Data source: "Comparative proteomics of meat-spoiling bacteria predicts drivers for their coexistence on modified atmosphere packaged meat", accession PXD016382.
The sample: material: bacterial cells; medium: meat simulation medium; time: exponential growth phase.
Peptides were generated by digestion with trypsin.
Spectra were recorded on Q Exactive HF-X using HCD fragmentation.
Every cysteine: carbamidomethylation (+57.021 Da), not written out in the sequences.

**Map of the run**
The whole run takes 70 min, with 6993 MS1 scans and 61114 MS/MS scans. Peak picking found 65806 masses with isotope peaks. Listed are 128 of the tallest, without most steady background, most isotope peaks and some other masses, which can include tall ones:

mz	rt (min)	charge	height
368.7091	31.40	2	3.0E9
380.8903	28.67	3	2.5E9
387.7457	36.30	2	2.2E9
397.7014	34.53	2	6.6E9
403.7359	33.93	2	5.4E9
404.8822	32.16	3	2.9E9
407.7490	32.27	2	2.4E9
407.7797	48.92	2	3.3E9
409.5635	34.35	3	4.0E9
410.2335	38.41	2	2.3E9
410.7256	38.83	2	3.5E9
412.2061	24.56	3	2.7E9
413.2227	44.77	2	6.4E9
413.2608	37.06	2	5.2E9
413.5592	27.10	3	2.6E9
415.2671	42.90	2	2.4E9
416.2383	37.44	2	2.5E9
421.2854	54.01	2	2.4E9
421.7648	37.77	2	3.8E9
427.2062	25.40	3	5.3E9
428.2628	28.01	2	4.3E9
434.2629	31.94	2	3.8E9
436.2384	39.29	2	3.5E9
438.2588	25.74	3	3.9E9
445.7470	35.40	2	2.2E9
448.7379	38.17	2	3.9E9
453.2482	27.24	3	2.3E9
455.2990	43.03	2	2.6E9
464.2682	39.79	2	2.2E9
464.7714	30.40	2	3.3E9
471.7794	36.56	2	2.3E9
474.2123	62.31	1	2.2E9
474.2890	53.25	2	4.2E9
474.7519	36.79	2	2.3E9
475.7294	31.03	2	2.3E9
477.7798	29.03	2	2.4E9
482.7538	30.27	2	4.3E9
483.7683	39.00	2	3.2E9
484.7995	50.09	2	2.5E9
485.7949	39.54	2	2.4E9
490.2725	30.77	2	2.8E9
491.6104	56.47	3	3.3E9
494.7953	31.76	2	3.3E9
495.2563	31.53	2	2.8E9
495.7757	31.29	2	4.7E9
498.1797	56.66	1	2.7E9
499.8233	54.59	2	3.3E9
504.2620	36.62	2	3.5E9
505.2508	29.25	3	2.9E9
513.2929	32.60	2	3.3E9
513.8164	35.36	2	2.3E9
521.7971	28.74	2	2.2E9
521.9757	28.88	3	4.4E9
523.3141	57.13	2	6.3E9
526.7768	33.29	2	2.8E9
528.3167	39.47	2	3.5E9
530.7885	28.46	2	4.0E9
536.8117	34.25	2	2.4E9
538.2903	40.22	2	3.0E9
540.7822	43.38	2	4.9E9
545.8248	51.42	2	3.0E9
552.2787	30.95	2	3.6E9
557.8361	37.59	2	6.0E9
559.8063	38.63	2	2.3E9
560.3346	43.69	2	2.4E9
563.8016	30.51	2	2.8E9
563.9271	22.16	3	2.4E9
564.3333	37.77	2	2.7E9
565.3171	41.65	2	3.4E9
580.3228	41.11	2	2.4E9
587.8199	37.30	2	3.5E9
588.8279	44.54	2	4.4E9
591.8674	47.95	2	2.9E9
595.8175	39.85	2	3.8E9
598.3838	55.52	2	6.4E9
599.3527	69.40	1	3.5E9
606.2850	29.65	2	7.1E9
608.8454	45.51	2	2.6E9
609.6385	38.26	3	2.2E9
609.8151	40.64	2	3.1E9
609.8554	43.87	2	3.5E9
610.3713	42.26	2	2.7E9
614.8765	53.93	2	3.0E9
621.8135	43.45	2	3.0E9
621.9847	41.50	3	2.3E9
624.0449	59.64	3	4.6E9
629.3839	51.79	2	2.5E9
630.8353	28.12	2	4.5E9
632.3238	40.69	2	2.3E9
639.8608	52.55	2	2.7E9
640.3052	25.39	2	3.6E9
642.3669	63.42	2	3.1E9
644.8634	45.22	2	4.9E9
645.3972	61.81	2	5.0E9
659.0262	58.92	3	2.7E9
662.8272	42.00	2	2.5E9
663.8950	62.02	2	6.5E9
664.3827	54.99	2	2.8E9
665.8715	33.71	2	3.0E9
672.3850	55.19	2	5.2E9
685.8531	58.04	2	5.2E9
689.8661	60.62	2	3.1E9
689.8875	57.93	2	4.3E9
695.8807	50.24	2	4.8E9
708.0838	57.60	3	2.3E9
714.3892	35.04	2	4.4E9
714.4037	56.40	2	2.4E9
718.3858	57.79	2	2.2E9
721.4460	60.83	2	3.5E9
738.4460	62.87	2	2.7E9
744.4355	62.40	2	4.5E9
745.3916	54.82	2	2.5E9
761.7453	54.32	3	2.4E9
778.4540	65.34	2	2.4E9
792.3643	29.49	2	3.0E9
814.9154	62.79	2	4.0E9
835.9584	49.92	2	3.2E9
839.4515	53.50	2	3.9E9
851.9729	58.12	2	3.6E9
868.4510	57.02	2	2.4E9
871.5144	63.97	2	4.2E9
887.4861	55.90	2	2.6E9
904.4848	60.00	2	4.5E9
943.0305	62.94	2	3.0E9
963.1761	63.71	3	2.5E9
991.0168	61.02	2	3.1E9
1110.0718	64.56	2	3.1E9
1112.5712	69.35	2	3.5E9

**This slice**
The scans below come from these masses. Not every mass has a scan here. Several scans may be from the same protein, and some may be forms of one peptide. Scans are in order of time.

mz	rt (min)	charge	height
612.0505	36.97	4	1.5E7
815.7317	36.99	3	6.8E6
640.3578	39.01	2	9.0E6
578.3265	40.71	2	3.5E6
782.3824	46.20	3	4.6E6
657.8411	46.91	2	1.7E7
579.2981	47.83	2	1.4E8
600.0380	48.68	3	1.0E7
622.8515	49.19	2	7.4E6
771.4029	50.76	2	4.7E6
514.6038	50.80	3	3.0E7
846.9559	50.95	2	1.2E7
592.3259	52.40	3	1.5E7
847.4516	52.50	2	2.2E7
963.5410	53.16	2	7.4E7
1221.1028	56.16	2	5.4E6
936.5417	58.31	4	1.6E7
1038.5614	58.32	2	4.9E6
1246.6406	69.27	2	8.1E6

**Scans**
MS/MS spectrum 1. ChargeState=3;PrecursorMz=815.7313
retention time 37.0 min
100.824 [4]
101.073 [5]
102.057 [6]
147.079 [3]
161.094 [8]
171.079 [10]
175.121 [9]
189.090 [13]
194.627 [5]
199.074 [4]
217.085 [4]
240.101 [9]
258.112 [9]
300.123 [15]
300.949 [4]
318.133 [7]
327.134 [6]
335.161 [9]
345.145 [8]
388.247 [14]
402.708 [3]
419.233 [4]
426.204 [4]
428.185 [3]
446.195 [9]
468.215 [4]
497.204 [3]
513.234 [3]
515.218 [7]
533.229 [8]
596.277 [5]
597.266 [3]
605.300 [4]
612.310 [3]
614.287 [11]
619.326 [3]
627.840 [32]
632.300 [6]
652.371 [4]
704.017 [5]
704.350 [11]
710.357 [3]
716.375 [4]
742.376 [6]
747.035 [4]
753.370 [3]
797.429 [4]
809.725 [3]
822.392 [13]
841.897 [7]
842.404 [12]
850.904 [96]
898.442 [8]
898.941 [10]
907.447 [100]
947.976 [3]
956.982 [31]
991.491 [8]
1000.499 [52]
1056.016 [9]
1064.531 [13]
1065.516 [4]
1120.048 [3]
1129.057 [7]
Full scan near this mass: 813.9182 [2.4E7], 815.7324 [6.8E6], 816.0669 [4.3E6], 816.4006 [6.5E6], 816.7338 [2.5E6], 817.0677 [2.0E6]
Possible peptides:
#1 TSEQSVIGCNDHTLVTEADGRR | 0.99
Protein: Nucleoside triphosphate/diphosphate phosphatase (CKN69_02010, A0A2R7ZYY0)
Ions assigned: 175.121 -> y1 | 388.247 -> y3 | 194.627 -> y3++ | 402.708 -> y7++ | 627.840 -> y11++ | 742.376 -> y13++ | 822.392 -> y14++ | 850.904 -> y15++ | 907.447 -> y16++ | 956.982 -> y17++ | 1000.499 -> y18++ | 1064.531 -> y19++ | 1129.057 -> y20++ | 189.090 -> b2 | 318.133 -> b3 | 446.195 -> b4 | 533.229 -> b5 | 632.300 -> b6 | 619.326 -> y11-NH3++ | 841.897 -> y15-H2O++ | 898.442 -> y16-H2O++ | 898.941 -> y16-NH3++ | 947.976 -> y17-H2O++ | 991.491 -> y18-H2O++ | 1056.016 -> y19-NH3++ | 1120.048 -> y20-H2O++ | 171.079 -> b2-H2O | 300.123 -> b3-H2O | 428.185 -> b4-H2O | 515.218 -> b5-H2O | 614.287 -> b6-H2O | 161.094 -> a2 | 809.725 -> p-H2O+++ | 199.074 -> SE-H2O internal | 217.085 -> SE internal | 240.101 -> EQ-H2O internal | 258.112 -> EQ internal | 327.134 -> SEQ-H2O internal | 345.145 -> SEQ internal | 101.073 -> Imm-Q | 102.057 -> Imm-E | 842.404 -> y15-H2O++ 13C

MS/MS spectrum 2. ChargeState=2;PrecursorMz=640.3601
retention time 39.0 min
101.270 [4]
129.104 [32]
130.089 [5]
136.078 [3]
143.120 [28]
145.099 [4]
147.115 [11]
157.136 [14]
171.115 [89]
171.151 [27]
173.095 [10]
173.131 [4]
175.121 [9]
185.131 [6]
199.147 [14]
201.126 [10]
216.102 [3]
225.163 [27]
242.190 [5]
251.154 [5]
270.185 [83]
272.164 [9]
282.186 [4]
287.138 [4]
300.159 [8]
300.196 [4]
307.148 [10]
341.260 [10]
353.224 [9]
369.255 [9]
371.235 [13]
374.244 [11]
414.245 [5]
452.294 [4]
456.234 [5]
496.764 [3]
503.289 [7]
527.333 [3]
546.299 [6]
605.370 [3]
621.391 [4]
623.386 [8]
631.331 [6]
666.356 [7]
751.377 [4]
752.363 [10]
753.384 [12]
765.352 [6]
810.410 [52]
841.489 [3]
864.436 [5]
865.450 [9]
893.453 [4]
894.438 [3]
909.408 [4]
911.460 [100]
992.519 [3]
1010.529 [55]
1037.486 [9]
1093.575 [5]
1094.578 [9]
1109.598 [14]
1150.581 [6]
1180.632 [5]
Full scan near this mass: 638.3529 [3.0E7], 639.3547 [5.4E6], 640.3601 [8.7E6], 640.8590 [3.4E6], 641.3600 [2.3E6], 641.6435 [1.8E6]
Possible peptides:
#1 VAVVTGSYENIK | 0.99
Protein: 2-C-methyl-D-erythritol 4-phosphate cytidylyltransferase (ispD, A0A7Z8CZU1)
Ions assigned: 147.115 -> y1 | 374.244 -> y3 | 503.289 -> y4 | 666.356 -> y5 | 753.384 -> y6 | 810.410 -> y7 | 911.460 -> y8 | 456.234 -> y8++ | 1010.529 -> y9 | 1109.598 -> y10 | 1180.632 -> y11 | 171.115 -> b2 | 270.185 -> b3 | 369.255 -> b4 | 129.104 -> y1-H2O | 130.089 -> y1-NH3 | 893.453 -> y8-H2O | 894.438 -> y8-NH3 | 992.519 -> y9-H2O | 496.764 -> y9-H2O++ | 546.299 -> y10-H2O++ | 452.294 -> b5-H2O | 143.120 -> a2 | 242.190 -> a3 | 341.260 -> a4 | 171.151 -> VV-CO internal | 173.131 -> VT-CO internal | 199.147 -> VV internal | 201.126 -> VT internal | 282.186 -> VVT-H2O internal | 300.196 -> VVT internal | 371.235 -> AVVT internal | 136.078 -> Imm-Y

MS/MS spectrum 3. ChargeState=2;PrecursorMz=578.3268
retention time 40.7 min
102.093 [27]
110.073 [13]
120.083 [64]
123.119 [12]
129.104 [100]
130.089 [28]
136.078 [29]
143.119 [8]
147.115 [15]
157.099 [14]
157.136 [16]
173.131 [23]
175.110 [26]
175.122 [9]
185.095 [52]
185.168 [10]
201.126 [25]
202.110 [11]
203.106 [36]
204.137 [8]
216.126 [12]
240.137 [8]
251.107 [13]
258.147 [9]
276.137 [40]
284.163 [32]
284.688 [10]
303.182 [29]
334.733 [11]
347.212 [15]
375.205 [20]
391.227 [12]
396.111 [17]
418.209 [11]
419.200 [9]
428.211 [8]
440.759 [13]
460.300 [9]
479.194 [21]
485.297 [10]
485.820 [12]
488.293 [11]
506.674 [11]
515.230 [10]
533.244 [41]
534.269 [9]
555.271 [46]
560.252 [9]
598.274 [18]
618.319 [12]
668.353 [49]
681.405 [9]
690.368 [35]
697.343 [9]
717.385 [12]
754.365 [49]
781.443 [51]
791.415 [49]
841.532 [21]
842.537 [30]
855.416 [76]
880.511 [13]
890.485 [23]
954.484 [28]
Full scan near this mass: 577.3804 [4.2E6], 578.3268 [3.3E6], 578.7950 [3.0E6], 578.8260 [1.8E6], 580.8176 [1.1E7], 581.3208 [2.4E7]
Possible peptides:
#1 AGFVLIHDGAR | 0.99
Protein: 2-C-methyl-D-erythritol 4-phosphate cytidylyltransferase (ispD, A0A7Z8CZU1)
Ions assigned: 175.122 -> y1 | 303.182 -> y3 | 418.209 -> y4 | 555.271 -> y5 | 668.353 -> y6 | 781.443 -> y7 | 391.227 -> y7++ | 880.511 -> y8 | 440.759 -> y8++ | 276.137 -> b3 | 375.205 -> b4 | 488.293 -> b5 | 347.212 -> a4 | 460.300 -> a5 | 110.073 -> Imm-H | 120.083 -> Imm-F

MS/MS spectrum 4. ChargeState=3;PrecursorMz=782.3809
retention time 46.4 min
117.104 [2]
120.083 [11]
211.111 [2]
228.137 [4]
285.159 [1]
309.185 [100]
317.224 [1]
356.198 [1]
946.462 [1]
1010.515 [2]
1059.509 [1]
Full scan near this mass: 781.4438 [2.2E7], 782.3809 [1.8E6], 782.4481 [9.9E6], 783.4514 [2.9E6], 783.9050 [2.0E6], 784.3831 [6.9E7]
Possible peptides: unknown

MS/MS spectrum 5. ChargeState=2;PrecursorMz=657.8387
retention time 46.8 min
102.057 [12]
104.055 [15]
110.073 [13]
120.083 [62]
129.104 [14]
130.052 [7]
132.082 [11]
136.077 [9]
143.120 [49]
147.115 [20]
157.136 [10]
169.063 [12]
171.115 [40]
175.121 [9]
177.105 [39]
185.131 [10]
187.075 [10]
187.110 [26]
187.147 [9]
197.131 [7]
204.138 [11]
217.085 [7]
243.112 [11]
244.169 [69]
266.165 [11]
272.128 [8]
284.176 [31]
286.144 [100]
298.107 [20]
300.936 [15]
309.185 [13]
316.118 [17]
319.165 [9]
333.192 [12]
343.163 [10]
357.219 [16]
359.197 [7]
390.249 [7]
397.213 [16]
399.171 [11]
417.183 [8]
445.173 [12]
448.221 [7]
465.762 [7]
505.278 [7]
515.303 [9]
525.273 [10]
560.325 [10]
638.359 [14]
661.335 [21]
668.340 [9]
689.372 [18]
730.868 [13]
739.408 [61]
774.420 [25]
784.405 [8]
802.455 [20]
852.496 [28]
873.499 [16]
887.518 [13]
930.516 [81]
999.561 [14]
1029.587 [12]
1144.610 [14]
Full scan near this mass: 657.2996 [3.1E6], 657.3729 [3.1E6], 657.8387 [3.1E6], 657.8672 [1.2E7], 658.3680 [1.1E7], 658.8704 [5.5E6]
Possible peptides:
#1 EGEFITIQSYK | 0.90
Protein: Nucleoside triphosphate/diphosphate phosphatase (CKN69_02010, A0A2R7ZYY0)
Ions assigned: 147.115 -> y1 | 397.213 -> y3 | 525.273 -> y4 | 638.359 -> y5 | 739.408 -> y6 | 852.496 -> y7 | 999.561 -> y8 | 187.075 -> b2 | 316.118 -> b3 | 129.104 -> y1-H2O | 169.063 -> b2-H2O | 298.107 -> b3-H2O | 445.173 -> b4-H2O | 102.057 -> a1 | 120.083 -> Imm-F | 136.077 -> Imm-Y
Further peaks fit a co-eluting peptide: GLDVGAIEYIHK, charge 2, m/z 657.87; its peaks: 171.115 -> b2 | 284.176 -> y2 | 286.144 -> b3 | 560.325 -> y4 | 689.372 -> y5 | 802.455 -> y6 | 873.499 -> y7 | 930.516 -> y8 | 1029.587 -> y9 | 1144.610 -> y10

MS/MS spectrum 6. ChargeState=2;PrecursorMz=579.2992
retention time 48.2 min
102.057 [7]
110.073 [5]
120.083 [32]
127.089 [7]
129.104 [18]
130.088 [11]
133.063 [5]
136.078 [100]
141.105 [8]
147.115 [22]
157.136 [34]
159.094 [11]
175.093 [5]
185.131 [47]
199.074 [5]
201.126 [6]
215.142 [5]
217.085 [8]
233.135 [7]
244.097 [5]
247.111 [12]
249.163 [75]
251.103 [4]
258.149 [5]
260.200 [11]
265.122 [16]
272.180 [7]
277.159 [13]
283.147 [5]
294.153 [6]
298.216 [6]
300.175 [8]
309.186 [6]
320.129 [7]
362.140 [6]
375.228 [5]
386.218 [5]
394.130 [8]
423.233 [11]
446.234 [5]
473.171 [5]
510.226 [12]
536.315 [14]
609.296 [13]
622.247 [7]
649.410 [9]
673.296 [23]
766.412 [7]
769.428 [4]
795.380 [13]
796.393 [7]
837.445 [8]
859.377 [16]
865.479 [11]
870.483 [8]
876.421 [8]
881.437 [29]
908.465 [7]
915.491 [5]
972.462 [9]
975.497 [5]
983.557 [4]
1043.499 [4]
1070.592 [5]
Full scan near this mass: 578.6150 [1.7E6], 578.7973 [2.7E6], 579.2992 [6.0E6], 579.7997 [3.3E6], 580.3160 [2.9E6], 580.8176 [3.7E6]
Possible peptides:
#1 YIDYDLDIK | 0.90
Protein: Nucleoside triphosphate/diphosphate phosphatase (CKN69_02010, A0A2R7ZYY0)
Ions assigned: 147.115 -> y1 | 260.200 -> y2 | 375.228 -> y3 | 766.412 -> y6 | 881.437 -> y7 | 277.159 -> b2 | 129.104 -> y1-H2O | 130.088 -> y1-NH3 | 249.163 -> a2 | 394.130 -> DYD internal | 136.078 -> Imm-Y
Further peaks fit a co-eluting peptide: LALWYSEM(ox)K, charge 2, m/z 578.79; its peaks: 185.131 -> b2 | 294.153 -> y2 | 298.216 -> b3 | 510.226 -> y4 | 673.296 -> y5 | 859.377 -> y6 | 972.462 -> y7 | 1043.499 -> y8

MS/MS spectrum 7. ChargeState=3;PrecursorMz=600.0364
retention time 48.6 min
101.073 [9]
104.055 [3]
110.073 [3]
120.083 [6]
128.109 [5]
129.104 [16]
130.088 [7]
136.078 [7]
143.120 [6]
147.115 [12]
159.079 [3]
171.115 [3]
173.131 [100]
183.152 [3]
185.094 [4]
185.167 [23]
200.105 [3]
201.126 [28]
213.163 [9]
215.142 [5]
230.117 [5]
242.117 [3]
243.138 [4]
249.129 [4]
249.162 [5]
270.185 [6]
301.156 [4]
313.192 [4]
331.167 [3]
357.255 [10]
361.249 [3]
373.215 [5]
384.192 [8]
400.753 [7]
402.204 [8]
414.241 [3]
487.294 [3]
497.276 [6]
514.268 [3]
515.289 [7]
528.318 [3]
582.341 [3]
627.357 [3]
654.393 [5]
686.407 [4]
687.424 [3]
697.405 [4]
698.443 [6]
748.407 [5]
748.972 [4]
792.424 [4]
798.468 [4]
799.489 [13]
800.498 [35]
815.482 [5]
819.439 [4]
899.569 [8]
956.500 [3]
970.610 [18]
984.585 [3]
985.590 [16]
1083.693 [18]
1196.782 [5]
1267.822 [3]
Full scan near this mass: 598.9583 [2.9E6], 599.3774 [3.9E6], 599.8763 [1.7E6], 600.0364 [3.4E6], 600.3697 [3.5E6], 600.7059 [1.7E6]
Possible peptides:
#1 TVTTGAAIIAVPVKDTIK | 0.99
Protein: 2-C-methyl-D-erythritol 4-phosphate cytidylyltransferase (ispD, A0A7Z8CZU1)
Ions assigned: 147.115 -> y1 | 361.249 -> y3 | 800.498 -> y7 | 400.753 -> y7++ | 899.569 -> y8 | 970.610 -> y9 | 1083.693 -> y10 | 1196.782 -> y11 | 1267.822 -> y12 | 698.443 -> y14++ | 748.972 -> y15++ | 799.489 -> y16++ | 201.126 -> b2 | 129.104 -> y1-H2O | 130.088 -> y1-NH3 | 697.405 -> b8-H2O | 173.131 -> a2 | 143.120 -> AV-CO internal | 159.079 -> TG internal | 171.115 -> AV internal | 200.105 -> GAA internal | 215.142 -> TI internal | 230.117 -> TGA internal | 301.156 -> TGAA internal | 313.192 -> GAAI internal | 331.167 -> TTGA internal | 654.393 -> PVKDTI internal

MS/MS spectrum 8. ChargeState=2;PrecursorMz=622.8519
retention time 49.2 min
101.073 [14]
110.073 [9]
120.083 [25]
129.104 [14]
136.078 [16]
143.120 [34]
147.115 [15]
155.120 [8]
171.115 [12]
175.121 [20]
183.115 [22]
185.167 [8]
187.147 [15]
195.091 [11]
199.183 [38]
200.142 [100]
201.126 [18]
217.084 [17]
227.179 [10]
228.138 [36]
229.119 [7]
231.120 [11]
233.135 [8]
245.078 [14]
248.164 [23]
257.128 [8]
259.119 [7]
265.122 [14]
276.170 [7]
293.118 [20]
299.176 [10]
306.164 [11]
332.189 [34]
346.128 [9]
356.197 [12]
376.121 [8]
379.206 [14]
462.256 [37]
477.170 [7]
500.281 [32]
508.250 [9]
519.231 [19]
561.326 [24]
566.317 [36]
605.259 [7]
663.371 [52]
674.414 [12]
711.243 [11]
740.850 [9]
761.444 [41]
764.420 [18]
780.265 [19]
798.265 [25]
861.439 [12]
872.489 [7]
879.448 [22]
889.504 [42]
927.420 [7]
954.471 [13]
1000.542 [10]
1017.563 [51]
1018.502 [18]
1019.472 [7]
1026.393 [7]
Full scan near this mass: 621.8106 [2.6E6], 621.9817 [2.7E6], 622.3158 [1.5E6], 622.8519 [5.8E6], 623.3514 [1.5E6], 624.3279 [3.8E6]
Possible peptides:
#1 NIQQSLVGVMR | 0.99
Protein: Rrf2 family transcriptional regulator (MX635_01615, A0AAW8R994)
Ions assigned: 175.121 -> y1 | 306.164 -> y2 | 462.256 -> y4 | 561.326 -> y5 | 674.414 -> y6 | 761.444 -> y7 | 889.504 -> y8 | 1017.563 -> y9 | 228.138 -> b2 | 356.197 -> b3 | 1000.542 -> y9-NH3 | 500.281 -> y9-H2O++ | 200.142 -> a2 | 101.073 -> Imm-Q

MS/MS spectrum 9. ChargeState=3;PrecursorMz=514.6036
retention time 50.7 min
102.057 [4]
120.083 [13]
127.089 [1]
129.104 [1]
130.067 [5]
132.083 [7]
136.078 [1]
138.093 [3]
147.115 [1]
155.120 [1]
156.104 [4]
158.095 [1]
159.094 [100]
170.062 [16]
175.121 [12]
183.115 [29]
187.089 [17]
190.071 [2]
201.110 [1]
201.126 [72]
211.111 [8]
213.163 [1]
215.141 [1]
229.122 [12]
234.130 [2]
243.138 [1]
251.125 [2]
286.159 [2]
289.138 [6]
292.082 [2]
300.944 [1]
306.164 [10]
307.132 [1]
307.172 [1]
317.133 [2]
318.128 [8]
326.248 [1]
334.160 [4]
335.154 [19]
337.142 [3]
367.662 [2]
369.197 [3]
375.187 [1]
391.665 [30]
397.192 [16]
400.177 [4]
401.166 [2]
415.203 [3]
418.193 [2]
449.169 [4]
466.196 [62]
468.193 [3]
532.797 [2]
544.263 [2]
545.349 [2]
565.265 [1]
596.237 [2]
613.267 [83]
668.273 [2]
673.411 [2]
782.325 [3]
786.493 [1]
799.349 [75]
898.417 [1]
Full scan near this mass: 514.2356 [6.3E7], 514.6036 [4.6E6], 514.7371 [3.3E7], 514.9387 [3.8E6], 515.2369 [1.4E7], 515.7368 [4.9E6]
Possible peptides:
#1 WQYPNDIDHILK | 0.45
Protein: Nucleoside triphosphate/diphosphate phosphatase (CKN69_02010, A0A2R7ZYY0), if the peptide is right
Ions assigned: 147.115 -> y1 | 532.797 -> y9++ | 136.078 -> Imm-Y | 159.094 -> Imm-W

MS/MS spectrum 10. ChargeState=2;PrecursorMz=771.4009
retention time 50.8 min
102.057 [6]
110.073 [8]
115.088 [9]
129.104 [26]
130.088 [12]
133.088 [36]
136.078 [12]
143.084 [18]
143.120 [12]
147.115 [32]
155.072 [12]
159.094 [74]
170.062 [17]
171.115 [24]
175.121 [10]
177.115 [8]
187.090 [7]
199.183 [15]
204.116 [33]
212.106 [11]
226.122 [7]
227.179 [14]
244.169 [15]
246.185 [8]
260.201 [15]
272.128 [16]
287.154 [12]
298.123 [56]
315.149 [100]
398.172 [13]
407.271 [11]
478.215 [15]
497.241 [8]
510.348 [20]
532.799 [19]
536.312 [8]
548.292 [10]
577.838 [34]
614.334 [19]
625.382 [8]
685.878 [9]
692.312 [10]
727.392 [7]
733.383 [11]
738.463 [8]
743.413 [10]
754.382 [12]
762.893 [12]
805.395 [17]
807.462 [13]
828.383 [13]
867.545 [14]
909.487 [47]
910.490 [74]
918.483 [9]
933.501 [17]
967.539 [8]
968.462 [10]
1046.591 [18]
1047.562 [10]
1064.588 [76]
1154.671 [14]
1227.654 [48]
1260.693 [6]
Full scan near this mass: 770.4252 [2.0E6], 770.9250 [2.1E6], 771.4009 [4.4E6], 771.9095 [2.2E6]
Possible peptides:
#1 WQYPNDIDHILK | 0.99
Protein: Nucleoside triphosphate/diphosphate phosphatase (CKN69_02010, A0A2R7ZYY0)
Ions assigned: 147.115 -> y1 | 260.201 -> y2 | 510.348 -> y4 | 625.382 -> y5 | 738.463 -> y6 | 967.539 -> y8 | 1064.588 -> y9 | 532.799 -> y9++ | 1227.654 -> y10 | 614.334 -> y10++ | 315.149 -> b2 | 478.215 -> b3 | 129.104 -> y1-H2O | 130.088 -> y1-NH3 | 1047.562 -> y9-NH3 | 298.123 -> b2-NH3 | 287.154 -> a2 | 762.893 -> p-NH3++ | 199.183 -> IL-CO internal | 227.179 -> IL internal | 692.312 -> PNDIDH internal | 110.073 -> Imm-H | 136.078 -> Imm-Y | 159.094 -> Imm-W
Further peaks fit a co-eluting peptide: NPADVLTVGDSVEVK, charge 2, m/z 771.91; its peaks: 212.106 -> b2 | 246.185 -> y2 | 398.172 -> b4 | 497.241 -> b5 | 733.383 -> y7 | 933.501 -> y9 | 1046.591 -> y10 | 1260.693 -> y12

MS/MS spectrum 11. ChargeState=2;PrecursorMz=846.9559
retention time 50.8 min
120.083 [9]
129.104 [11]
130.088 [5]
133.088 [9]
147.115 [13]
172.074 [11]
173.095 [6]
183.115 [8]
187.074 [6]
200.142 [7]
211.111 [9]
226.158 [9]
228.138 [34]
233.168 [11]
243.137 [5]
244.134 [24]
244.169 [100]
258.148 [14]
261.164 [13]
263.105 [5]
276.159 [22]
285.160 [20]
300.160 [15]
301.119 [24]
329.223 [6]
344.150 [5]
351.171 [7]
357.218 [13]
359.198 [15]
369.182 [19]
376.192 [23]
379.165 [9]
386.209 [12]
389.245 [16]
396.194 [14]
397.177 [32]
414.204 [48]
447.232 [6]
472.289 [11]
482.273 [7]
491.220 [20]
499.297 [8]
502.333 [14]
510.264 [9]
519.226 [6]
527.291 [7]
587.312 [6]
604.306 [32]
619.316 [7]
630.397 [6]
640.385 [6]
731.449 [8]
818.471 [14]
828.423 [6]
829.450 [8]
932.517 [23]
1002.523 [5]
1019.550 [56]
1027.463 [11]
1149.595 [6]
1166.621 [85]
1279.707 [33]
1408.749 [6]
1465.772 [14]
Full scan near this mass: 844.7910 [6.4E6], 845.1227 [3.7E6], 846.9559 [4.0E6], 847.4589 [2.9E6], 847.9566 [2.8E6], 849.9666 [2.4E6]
Possible peptides:
#1 LNGEIFSNSTQLIEK | 0.99
Protein: Nucleoside 2-deoxyribosyltransferase (CKN69_07070, A0A7Z8G4I3)
Ions assigned: 147.115 -> y1 | 276.159 -> y2 | 389.245 -> y3 | 502.333 -> y4 | 818.471 -> y7 | 932.517 -> y8 | 1019.550 -> y9 | 1166.621 -> y10 | 1279.707 -> y11 | 1408.749 -> y12 | 1465.772 -> y13 | 228.138 -> b2 | 285.160 -> b3 | 414.204 -> b4 | 527.291 -> b5 | 129.104 -> y1-H2O | 130.088 -> y1-NH3 | 258.148 -> y2-H2O | 1002.523 -> y9-NH3 | 1149.595 -> y10-NH3 | 211.111 -> b2-NH3 | 396.194 -> b4-H2O | 397.177 -> b4-NH3 | 510.264 -> b5-NH3 | 200.142 -> a2 | 386.209 -> a4 | 499.297 -> a5 | 172.074 -> NG internal | 187.074 -> GE internal | 233.168 -> IF-CO internal | 243.137 -> EI internal | 261.164 -> IF internal | 300.160 -> GEI internal | 301.119 -> NGE internal | 447.232 -> GEIF internal | 120.083 -> Imm-F

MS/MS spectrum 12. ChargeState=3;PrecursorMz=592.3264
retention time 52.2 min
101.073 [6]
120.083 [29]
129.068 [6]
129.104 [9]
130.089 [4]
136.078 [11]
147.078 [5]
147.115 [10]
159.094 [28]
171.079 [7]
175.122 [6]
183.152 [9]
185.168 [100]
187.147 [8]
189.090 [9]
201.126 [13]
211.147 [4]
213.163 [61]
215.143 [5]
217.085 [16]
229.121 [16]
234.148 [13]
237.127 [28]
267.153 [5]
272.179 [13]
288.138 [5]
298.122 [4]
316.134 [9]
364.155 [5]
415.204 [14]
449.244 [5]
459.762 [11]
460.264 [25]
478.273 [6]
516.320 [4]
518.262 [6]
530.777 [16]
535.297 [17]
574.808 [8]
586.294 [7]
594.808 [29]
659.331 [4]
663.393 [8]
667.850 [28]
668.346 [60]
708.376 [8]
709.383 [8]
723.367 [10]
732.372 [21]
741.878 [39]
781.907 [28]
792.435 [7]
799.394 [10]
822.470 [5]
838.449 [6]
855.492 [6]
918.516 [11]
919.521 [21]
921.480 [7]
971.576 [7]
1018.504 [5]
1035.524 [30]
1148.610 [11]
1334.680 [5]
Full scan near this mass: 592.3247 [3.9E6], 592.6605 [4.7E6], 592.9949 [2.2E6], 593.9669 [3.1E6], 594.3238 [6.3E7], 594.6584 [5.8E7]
Possible peptides:
#1 VLVEWINEEKGPFSK | 0.99
Protein: Nucleoside triphosphate/diphosphate phosphatase (CKN69_02010, A0A2R7ZYY0)
Ions assigned: 147.115 -> y1 | 234.148 -> y2 | 478.273 -> y4 | 535.297 -> y5 | 663.393 -> y6 | 792.435 -> y7 | 921.480 -> y8 | 1035.524 -> y9 | 518.262 -> y9++ | 1148.610 -> y10 | 574.808 -> y10++ | 667.850 -> y11++ | 732.372 -> y12++ | 781.907 -> y13++ | 838.449 -> y14++ | 213.163 -> b2 | 129.104 -> y1-H2O | 130.089 -> y1-NH3 | 460.264 -> y4-H2O | 1018.504 -> y9-NH3 | 659.331 -> y11-NH3++ | 723.367 -> y12-H2O++ | 185.168 -> a2 | 201.126 -> VE-CO internal | 229.121 -> VE internal | 288.138 -> EW-CO internal | 298.122 -> EW-H2O internal | 316.134 -> EW internal | 415.204 -> VEW internal | 120.083 -> Imm-F | 159.094 -> Imm-W

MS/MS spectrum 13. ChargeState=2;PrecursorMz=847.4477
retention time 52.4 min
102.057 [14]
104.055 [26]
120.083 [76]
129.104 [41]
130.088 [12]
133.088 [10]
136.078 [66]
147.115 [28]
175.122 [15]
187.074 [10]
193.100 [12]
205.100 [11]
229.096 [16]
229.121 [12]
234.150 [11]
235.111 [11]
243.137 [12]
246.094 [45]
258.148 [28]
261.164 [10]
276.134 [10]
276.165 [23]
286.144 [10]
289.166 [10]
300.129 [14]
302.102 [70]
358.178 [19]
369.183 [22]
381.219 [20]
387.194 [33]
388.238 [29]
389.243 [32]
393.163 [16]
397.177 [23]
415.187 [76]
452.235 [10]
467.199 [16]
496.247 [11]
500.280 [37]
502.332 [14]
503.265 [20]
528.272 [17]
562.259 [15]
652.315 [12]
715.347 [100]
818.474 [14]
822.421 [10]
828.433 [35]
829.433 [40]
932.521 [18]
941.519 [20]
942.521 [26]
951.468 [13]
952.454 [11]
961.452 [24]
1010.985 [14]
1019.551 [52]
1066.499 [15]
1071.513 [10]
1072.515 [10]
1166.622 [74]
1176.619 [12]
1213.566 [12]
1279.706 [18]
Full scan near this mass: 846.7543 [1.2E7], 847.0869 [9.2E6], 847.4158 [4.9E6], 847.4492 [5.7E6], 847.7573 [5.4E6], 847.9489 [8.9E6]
Compared with scan 11, this peptide measures about 0.98 Da heavier. Shared peaks include that scan's y1, y3, y4, y7, y8, y9, y10 and y11. Moved by the same mass: scan 11's b2 to 229.121, b3 to 286.144, b4 to 415.187, b5 to 528.272.
Possible peptides:
#1 LN(deam)GEIFSNSTQLIEK | 0.98
Protein: Nucleoside 2-deoxyribosyltransferase (CKN69_07070, A0A7Z8G4I3)
Ions assigned: 147.115 -> y1 | 389.243 -> y3 | 502.332 -> y4 | 818.474 -> y7 | 932.521 -> y8 | 1019.551 -> y9 | 1166.622 -> y10 | 1279.706 -> y11 | 229.121 -> b2 | 286.144 -> b3 | 415.187 -> b4 | 528.272 -> b5 | 129.104 -> y1-H2O | 130.088 -> y1-NH3 | 397.177 -> b4-H2O | 258.148 -> a3 | 387.194 -> a4 | 500.280 -> a5 | 302.102 -> N(deam)GE internal | 102.057 -> Imm-E | 120.083 -> Imm-F

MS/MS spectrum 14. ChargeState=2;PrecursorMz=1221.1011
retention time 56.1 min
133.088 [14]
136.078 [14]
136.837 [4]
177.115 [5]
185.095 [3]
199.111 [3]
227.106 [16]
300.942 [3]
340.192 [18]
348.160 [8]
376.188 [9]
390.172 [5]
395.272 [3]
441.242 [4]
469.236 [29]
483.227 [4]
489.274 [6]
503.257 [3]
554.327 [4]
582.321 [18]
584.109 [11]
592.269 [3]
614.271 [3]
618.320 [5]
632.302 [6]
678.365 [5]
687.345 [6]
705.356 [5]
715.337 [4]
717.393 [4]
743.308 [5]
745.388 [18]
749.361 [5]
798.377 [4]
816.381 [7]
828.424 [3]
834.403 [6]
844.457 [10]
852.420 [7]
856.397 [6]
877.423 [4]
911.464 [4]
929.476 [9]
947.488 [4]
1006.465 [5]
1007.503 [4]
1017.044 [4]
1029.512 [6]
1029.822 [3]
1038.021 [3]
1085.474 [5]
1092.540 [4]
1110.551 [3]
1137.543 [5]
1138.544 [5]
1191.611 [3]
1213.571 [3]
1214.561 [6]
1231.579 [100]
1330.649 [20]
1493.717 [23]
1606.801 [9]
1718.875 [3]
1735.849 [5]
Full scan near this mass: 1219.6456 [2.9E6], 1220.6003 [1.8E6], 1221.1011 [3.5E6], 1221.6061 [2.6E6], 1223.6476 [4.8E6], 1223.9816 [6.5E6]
Possible peptides:
#1 TTYPELEIYVPQEQMEINDK at M+1 | 0.99
Protein: Nucleoside 2-deoxyribosyltransferase (CKN69_07070, A0A7Z8G4I3)
Ions assigned: 376.188 -> y3 | 489.274 -> y4 | 618.320 -> y5 | 749.361 -> y6 | 877.423 -> y7 | 1006.465 -> y8 | 1231.579 -> y10 | 1330.649 -> y11 | 1493.717 -> y12 | 1606.801 -> y13 | 1735.849 -> y14 | 1038.021 -> y17++ | 592.269 -> b5 | 705.356 -> b6 | 834.403 -> b7 | 947.488 -> b8 | 1110.551 -> b9 | 1213.571 -> y10-H2O | 1214.561 -> y10-NH3 | 1029.512 -> y17-NH3++ | 185.095 -> b2-H2O | 348.160 -> b3-H2O | 687.345 -> b6-H2O | 929.476 -> b8-H2O | 1092.540 -> b9-H2O | 1191.611 -> b10-H2O | 199.111 -> PE-CO internal | 227.106 -> PE internal | 340.192 -> PEL internal | 390.172 -> YPE internal | 469.236 -> PELE internal | 483.227 -> PQEQ internal | 503.257 -> YPEL internal | 582.321 -> PELEI internal | 614.271 -> PQEQM internal | 745.388 -> PELEIY internal | 136.078 -> Imm-Y

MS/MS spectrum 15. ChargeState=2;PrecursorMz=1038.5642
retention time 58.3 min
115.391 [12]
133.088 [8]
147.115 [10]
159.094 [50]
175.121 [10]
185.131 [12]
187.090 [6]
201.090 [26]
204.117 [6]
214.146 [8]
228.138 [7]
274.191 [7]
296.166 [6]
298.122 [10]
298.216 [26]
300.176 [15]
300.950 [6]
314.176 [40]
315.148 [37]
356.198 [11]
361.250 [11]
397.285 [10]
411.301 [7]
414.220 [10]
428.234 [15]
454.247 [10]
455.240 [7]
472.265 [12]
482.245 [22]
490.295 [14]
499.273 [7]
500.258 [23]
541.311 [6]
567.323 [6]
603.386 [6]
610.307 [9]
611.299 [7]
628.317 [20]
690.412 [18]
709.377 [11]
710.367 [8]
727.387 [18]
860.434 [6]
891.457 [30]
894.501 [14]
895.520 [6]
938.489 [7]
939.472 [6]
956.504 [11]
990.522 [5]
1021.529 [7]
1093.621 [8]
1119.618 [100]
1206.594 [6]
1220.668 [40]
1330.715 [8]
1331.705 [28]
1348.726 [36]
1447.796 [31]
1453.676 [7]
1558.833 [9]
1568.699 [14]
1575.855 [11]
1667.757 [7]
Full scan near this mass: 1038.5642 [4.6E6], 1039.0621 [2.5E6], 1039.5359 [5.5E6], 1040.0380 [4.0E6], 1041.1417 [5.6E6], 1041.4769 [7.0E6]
Possible peptides:
#1 EALWQVQTPQGFSIETIK at M+1 | 0.99
Protein: 2-C-methyl-D-erythritol 4-phosphate cytidylyltransferase (ispD, A0A7Z8CZU1)
Ions assigned: 147.115 -> y1 | 361.250 -> y3 | 490.295 -> y4 | 690.412 -> y6 | 894.501 -> y8 | 1119.618 -> y10 | 1220.668 -> y11 | 1348.726 -> y12 | 1447.796 -> y13 | 1575.855 -> y14 | 201.090 -> b2 | 314.176 -> b3 | 500.258 -> b4 | 628.317 -> b5 | 727.387 -> b6 | 956.504 -> b8 | 1330.715 -> y12-H2O | 1331.705 -> y12-NH3 | 1558.833 -> y14-NH3 | 296.166 -> b3-H2O | 482.245 -> b4-H2O | 610.307 -> b5-H2O | 709.377 -> b6-H2O | 710.367 -> b6-NH3 | 938.489 -> b8-H2O | 939.472 -> b8-NH3 | 472.265 -> a4 | 185.131 -> AL internal | 228.138 -> QV internal | 300.176 -> LW internal | 315.148 -> WQ internal | 356.198 -> QVQ internal | 414.220 -> WQV internal | 428.234 -> LWQ internal | 499.273 -> ALWQ internal | 159.094 -> Imm-W

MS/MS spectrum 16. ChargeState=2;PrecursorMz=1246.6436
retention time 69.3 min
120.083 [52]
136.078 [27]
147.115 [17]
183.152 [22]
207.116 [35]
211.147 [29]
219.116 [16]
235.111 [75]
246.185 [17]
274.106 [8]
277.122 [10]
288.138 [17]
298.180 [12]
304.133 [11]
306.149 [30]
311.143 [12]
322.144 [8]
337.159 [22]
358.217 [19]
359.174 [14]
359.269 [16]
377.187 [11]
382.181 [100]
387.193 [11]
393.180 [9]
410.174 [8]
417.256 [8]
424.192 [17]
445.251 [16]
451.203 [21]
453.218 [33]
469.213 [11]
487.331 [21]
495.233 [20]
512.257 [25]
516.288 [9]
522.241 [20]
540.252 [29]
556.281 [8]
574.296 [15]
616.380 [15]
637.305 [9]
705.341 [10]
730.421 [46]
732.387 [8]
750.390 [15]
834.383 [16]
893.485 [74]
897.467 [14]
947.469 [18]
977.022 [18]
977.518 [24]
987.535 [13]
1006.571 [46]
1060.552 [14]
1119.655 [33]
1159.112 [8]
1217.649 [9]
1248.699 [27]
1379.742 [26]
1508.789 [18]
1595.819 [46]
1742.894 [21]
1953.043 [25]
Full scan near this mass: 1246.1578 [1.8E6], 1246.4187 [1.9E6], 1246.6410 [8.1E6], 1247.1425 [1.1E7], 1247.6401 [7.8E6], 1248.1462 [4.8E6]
Possible peptides:
#1 AYFASPLFSEMELLYNEQLVK | 0.99
Protein: Nucleoside 2-deoxyribosyltransferase (CKN69_07070, A0A7Z8G4I3)
Ions assigned: 147.115 -> y1 | 246.185 -> y2 | 359.269 -> y3 | 487.331 -> y4 | 616.380 -> y5 | 730.421 -> y6 | 893.485 -> y7 | 1006.571 -> y8 | 1119.655 -> y9 | 1248.699 -> y10 | 1379.742 -> y11 | 1508.789 -> y12 | 1595.819 -> y13 | 1742.894 -> y14 | 1953.043 -> y16 | 977.022 -> y16++ | 235.111 -> b2 | 382.181 -> b3 | 453.218 -> b4 | 540.252 -> b5 | 637.305 -> b6 | 750.390 -> b7 | 897.467 -> b8 | 522.241 -> b5-H2O | 732.387 -> b7-H2O | 207.116 -> a2 | 512.257 -> a5 | 183.152 -> PL-CO internal | 211.147 -> PL internal | 219.116 -> FA internal | 288.138 -> FAS-H2O internal | 298.180 -> SPL internal | 306.149 -> FAS internal | 311.143 -> YF internal | 358.217 -> PLF internal | 445.251 -> SPLF internal | 469.213 -> YFAS internal | 574.296 -> PLFSE internal | 705.341 -> PLFSEM internal | 120.083 -> Imm-F | 136.078 -> Imm-Y | 977.518 -> y16++ 13C

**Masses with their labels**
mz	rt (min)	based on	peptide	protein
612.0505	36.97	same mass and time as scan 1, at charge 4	TSEQSVIGCNDHTLVTEADGRR	Nucleoside triphosphate/diphosphate phosphatase (A0A2R7ZYY0)
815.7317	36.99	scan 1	TSEQSVIGCNDHTLVTEADGRR	Nucleoside triphosphate/diphosphate phosphatase (A0A2R7ZYY0)
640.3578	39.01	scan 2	VAVVTGSYENIK	ispD
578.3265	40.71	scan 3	AGFVLIHDGAR	ispD
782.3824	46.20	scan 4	not assigned	-
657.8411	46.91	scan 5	EGEFITIQSYK	Nucleoside triphosphate/diphosphate phosphatase (A0A2R7ZYY0)
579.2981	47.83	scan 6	YIDYDLDIK	Nucleoside triphosphate/diphosphate phosphatase (A0A2R7ZYY0)
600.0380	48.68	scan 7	TVTTGAAIIAVPVKDTIK	ispD
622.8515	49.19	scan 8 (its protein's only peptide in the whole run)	NIQQSLVGVMR	Rrf2 family transcriptional regulator (A0AAW8R994) (rests on one peptide)
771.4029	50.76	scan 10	WQYPNDIDHILK	Nucleoside triphosphate/diphosphate phosphatase (A0A2R7ZYY0)
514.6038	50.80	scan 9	WQYPNDIDHILK (only a guess)	Nucleoside triphosphate/diphosphate phosphatase (A0A2R7ZYY0), if the peptide is right
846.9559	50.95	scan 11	LNGEIFSNSTQLIEK	Nucleoside 2-deoxyribosyltransferase (A0A7Z8G4I3)
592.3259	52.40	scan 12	VLVEWINEEKGPFSK	Nucleoside triphosphate/diphosphate phosphatase (A0A2R7ZYY0)
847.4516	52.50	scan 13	LN(deam)GEIFSNSTQLIEK	Nucleoside 2-deoxyribosyltransferase (A0A7Z8G4I3)
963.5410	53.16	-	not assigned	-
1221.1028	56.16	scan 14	TTYPELEIYVPQEQMEINDK at M+1	Nucleoside 2-deoxyribosyltransferase (A0A7Z8G4I3)
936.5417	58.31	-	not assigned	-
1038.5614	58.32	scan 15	EALWQVQTPQGFSIETIK at M+1	ispD
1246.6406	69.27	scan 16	AYFASPLFSEMELLYNEQLVK	Nucleoside 2-deoxyribosyltransferase (A0A7Z8G4I3)

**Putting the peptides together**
- Scans 1, 5, 6, 10 and 12: 5 peptides of Nucleoside triphosphate/diphosphate phosphatase (CKN69_02010, A0A2R7ZYY0). These scans cover residues 6-16, 33-54, 101-109, 131-142 and 147-161 of its 177 residues. Scan 9 may belong here too.
- Scans 2, 3, 7 and 15: 4 peptides of 2-C-methyl-D-erythritol 4-phosphate cytidylyltransferase (ispD, A0A7Z8CZU1). These scans cover residues 100-110, 125-142, 156-173 and 200-211 of its 235 residues.
- Scans 11, 13, 14 and 16: 3 peptides of Nucleoside 2-deoxyribosyltransferase (CKN69_07070, A0A7Z8G4I3). These scans cover residues 5-25, 29-48 and 140-154 of its 158 residues.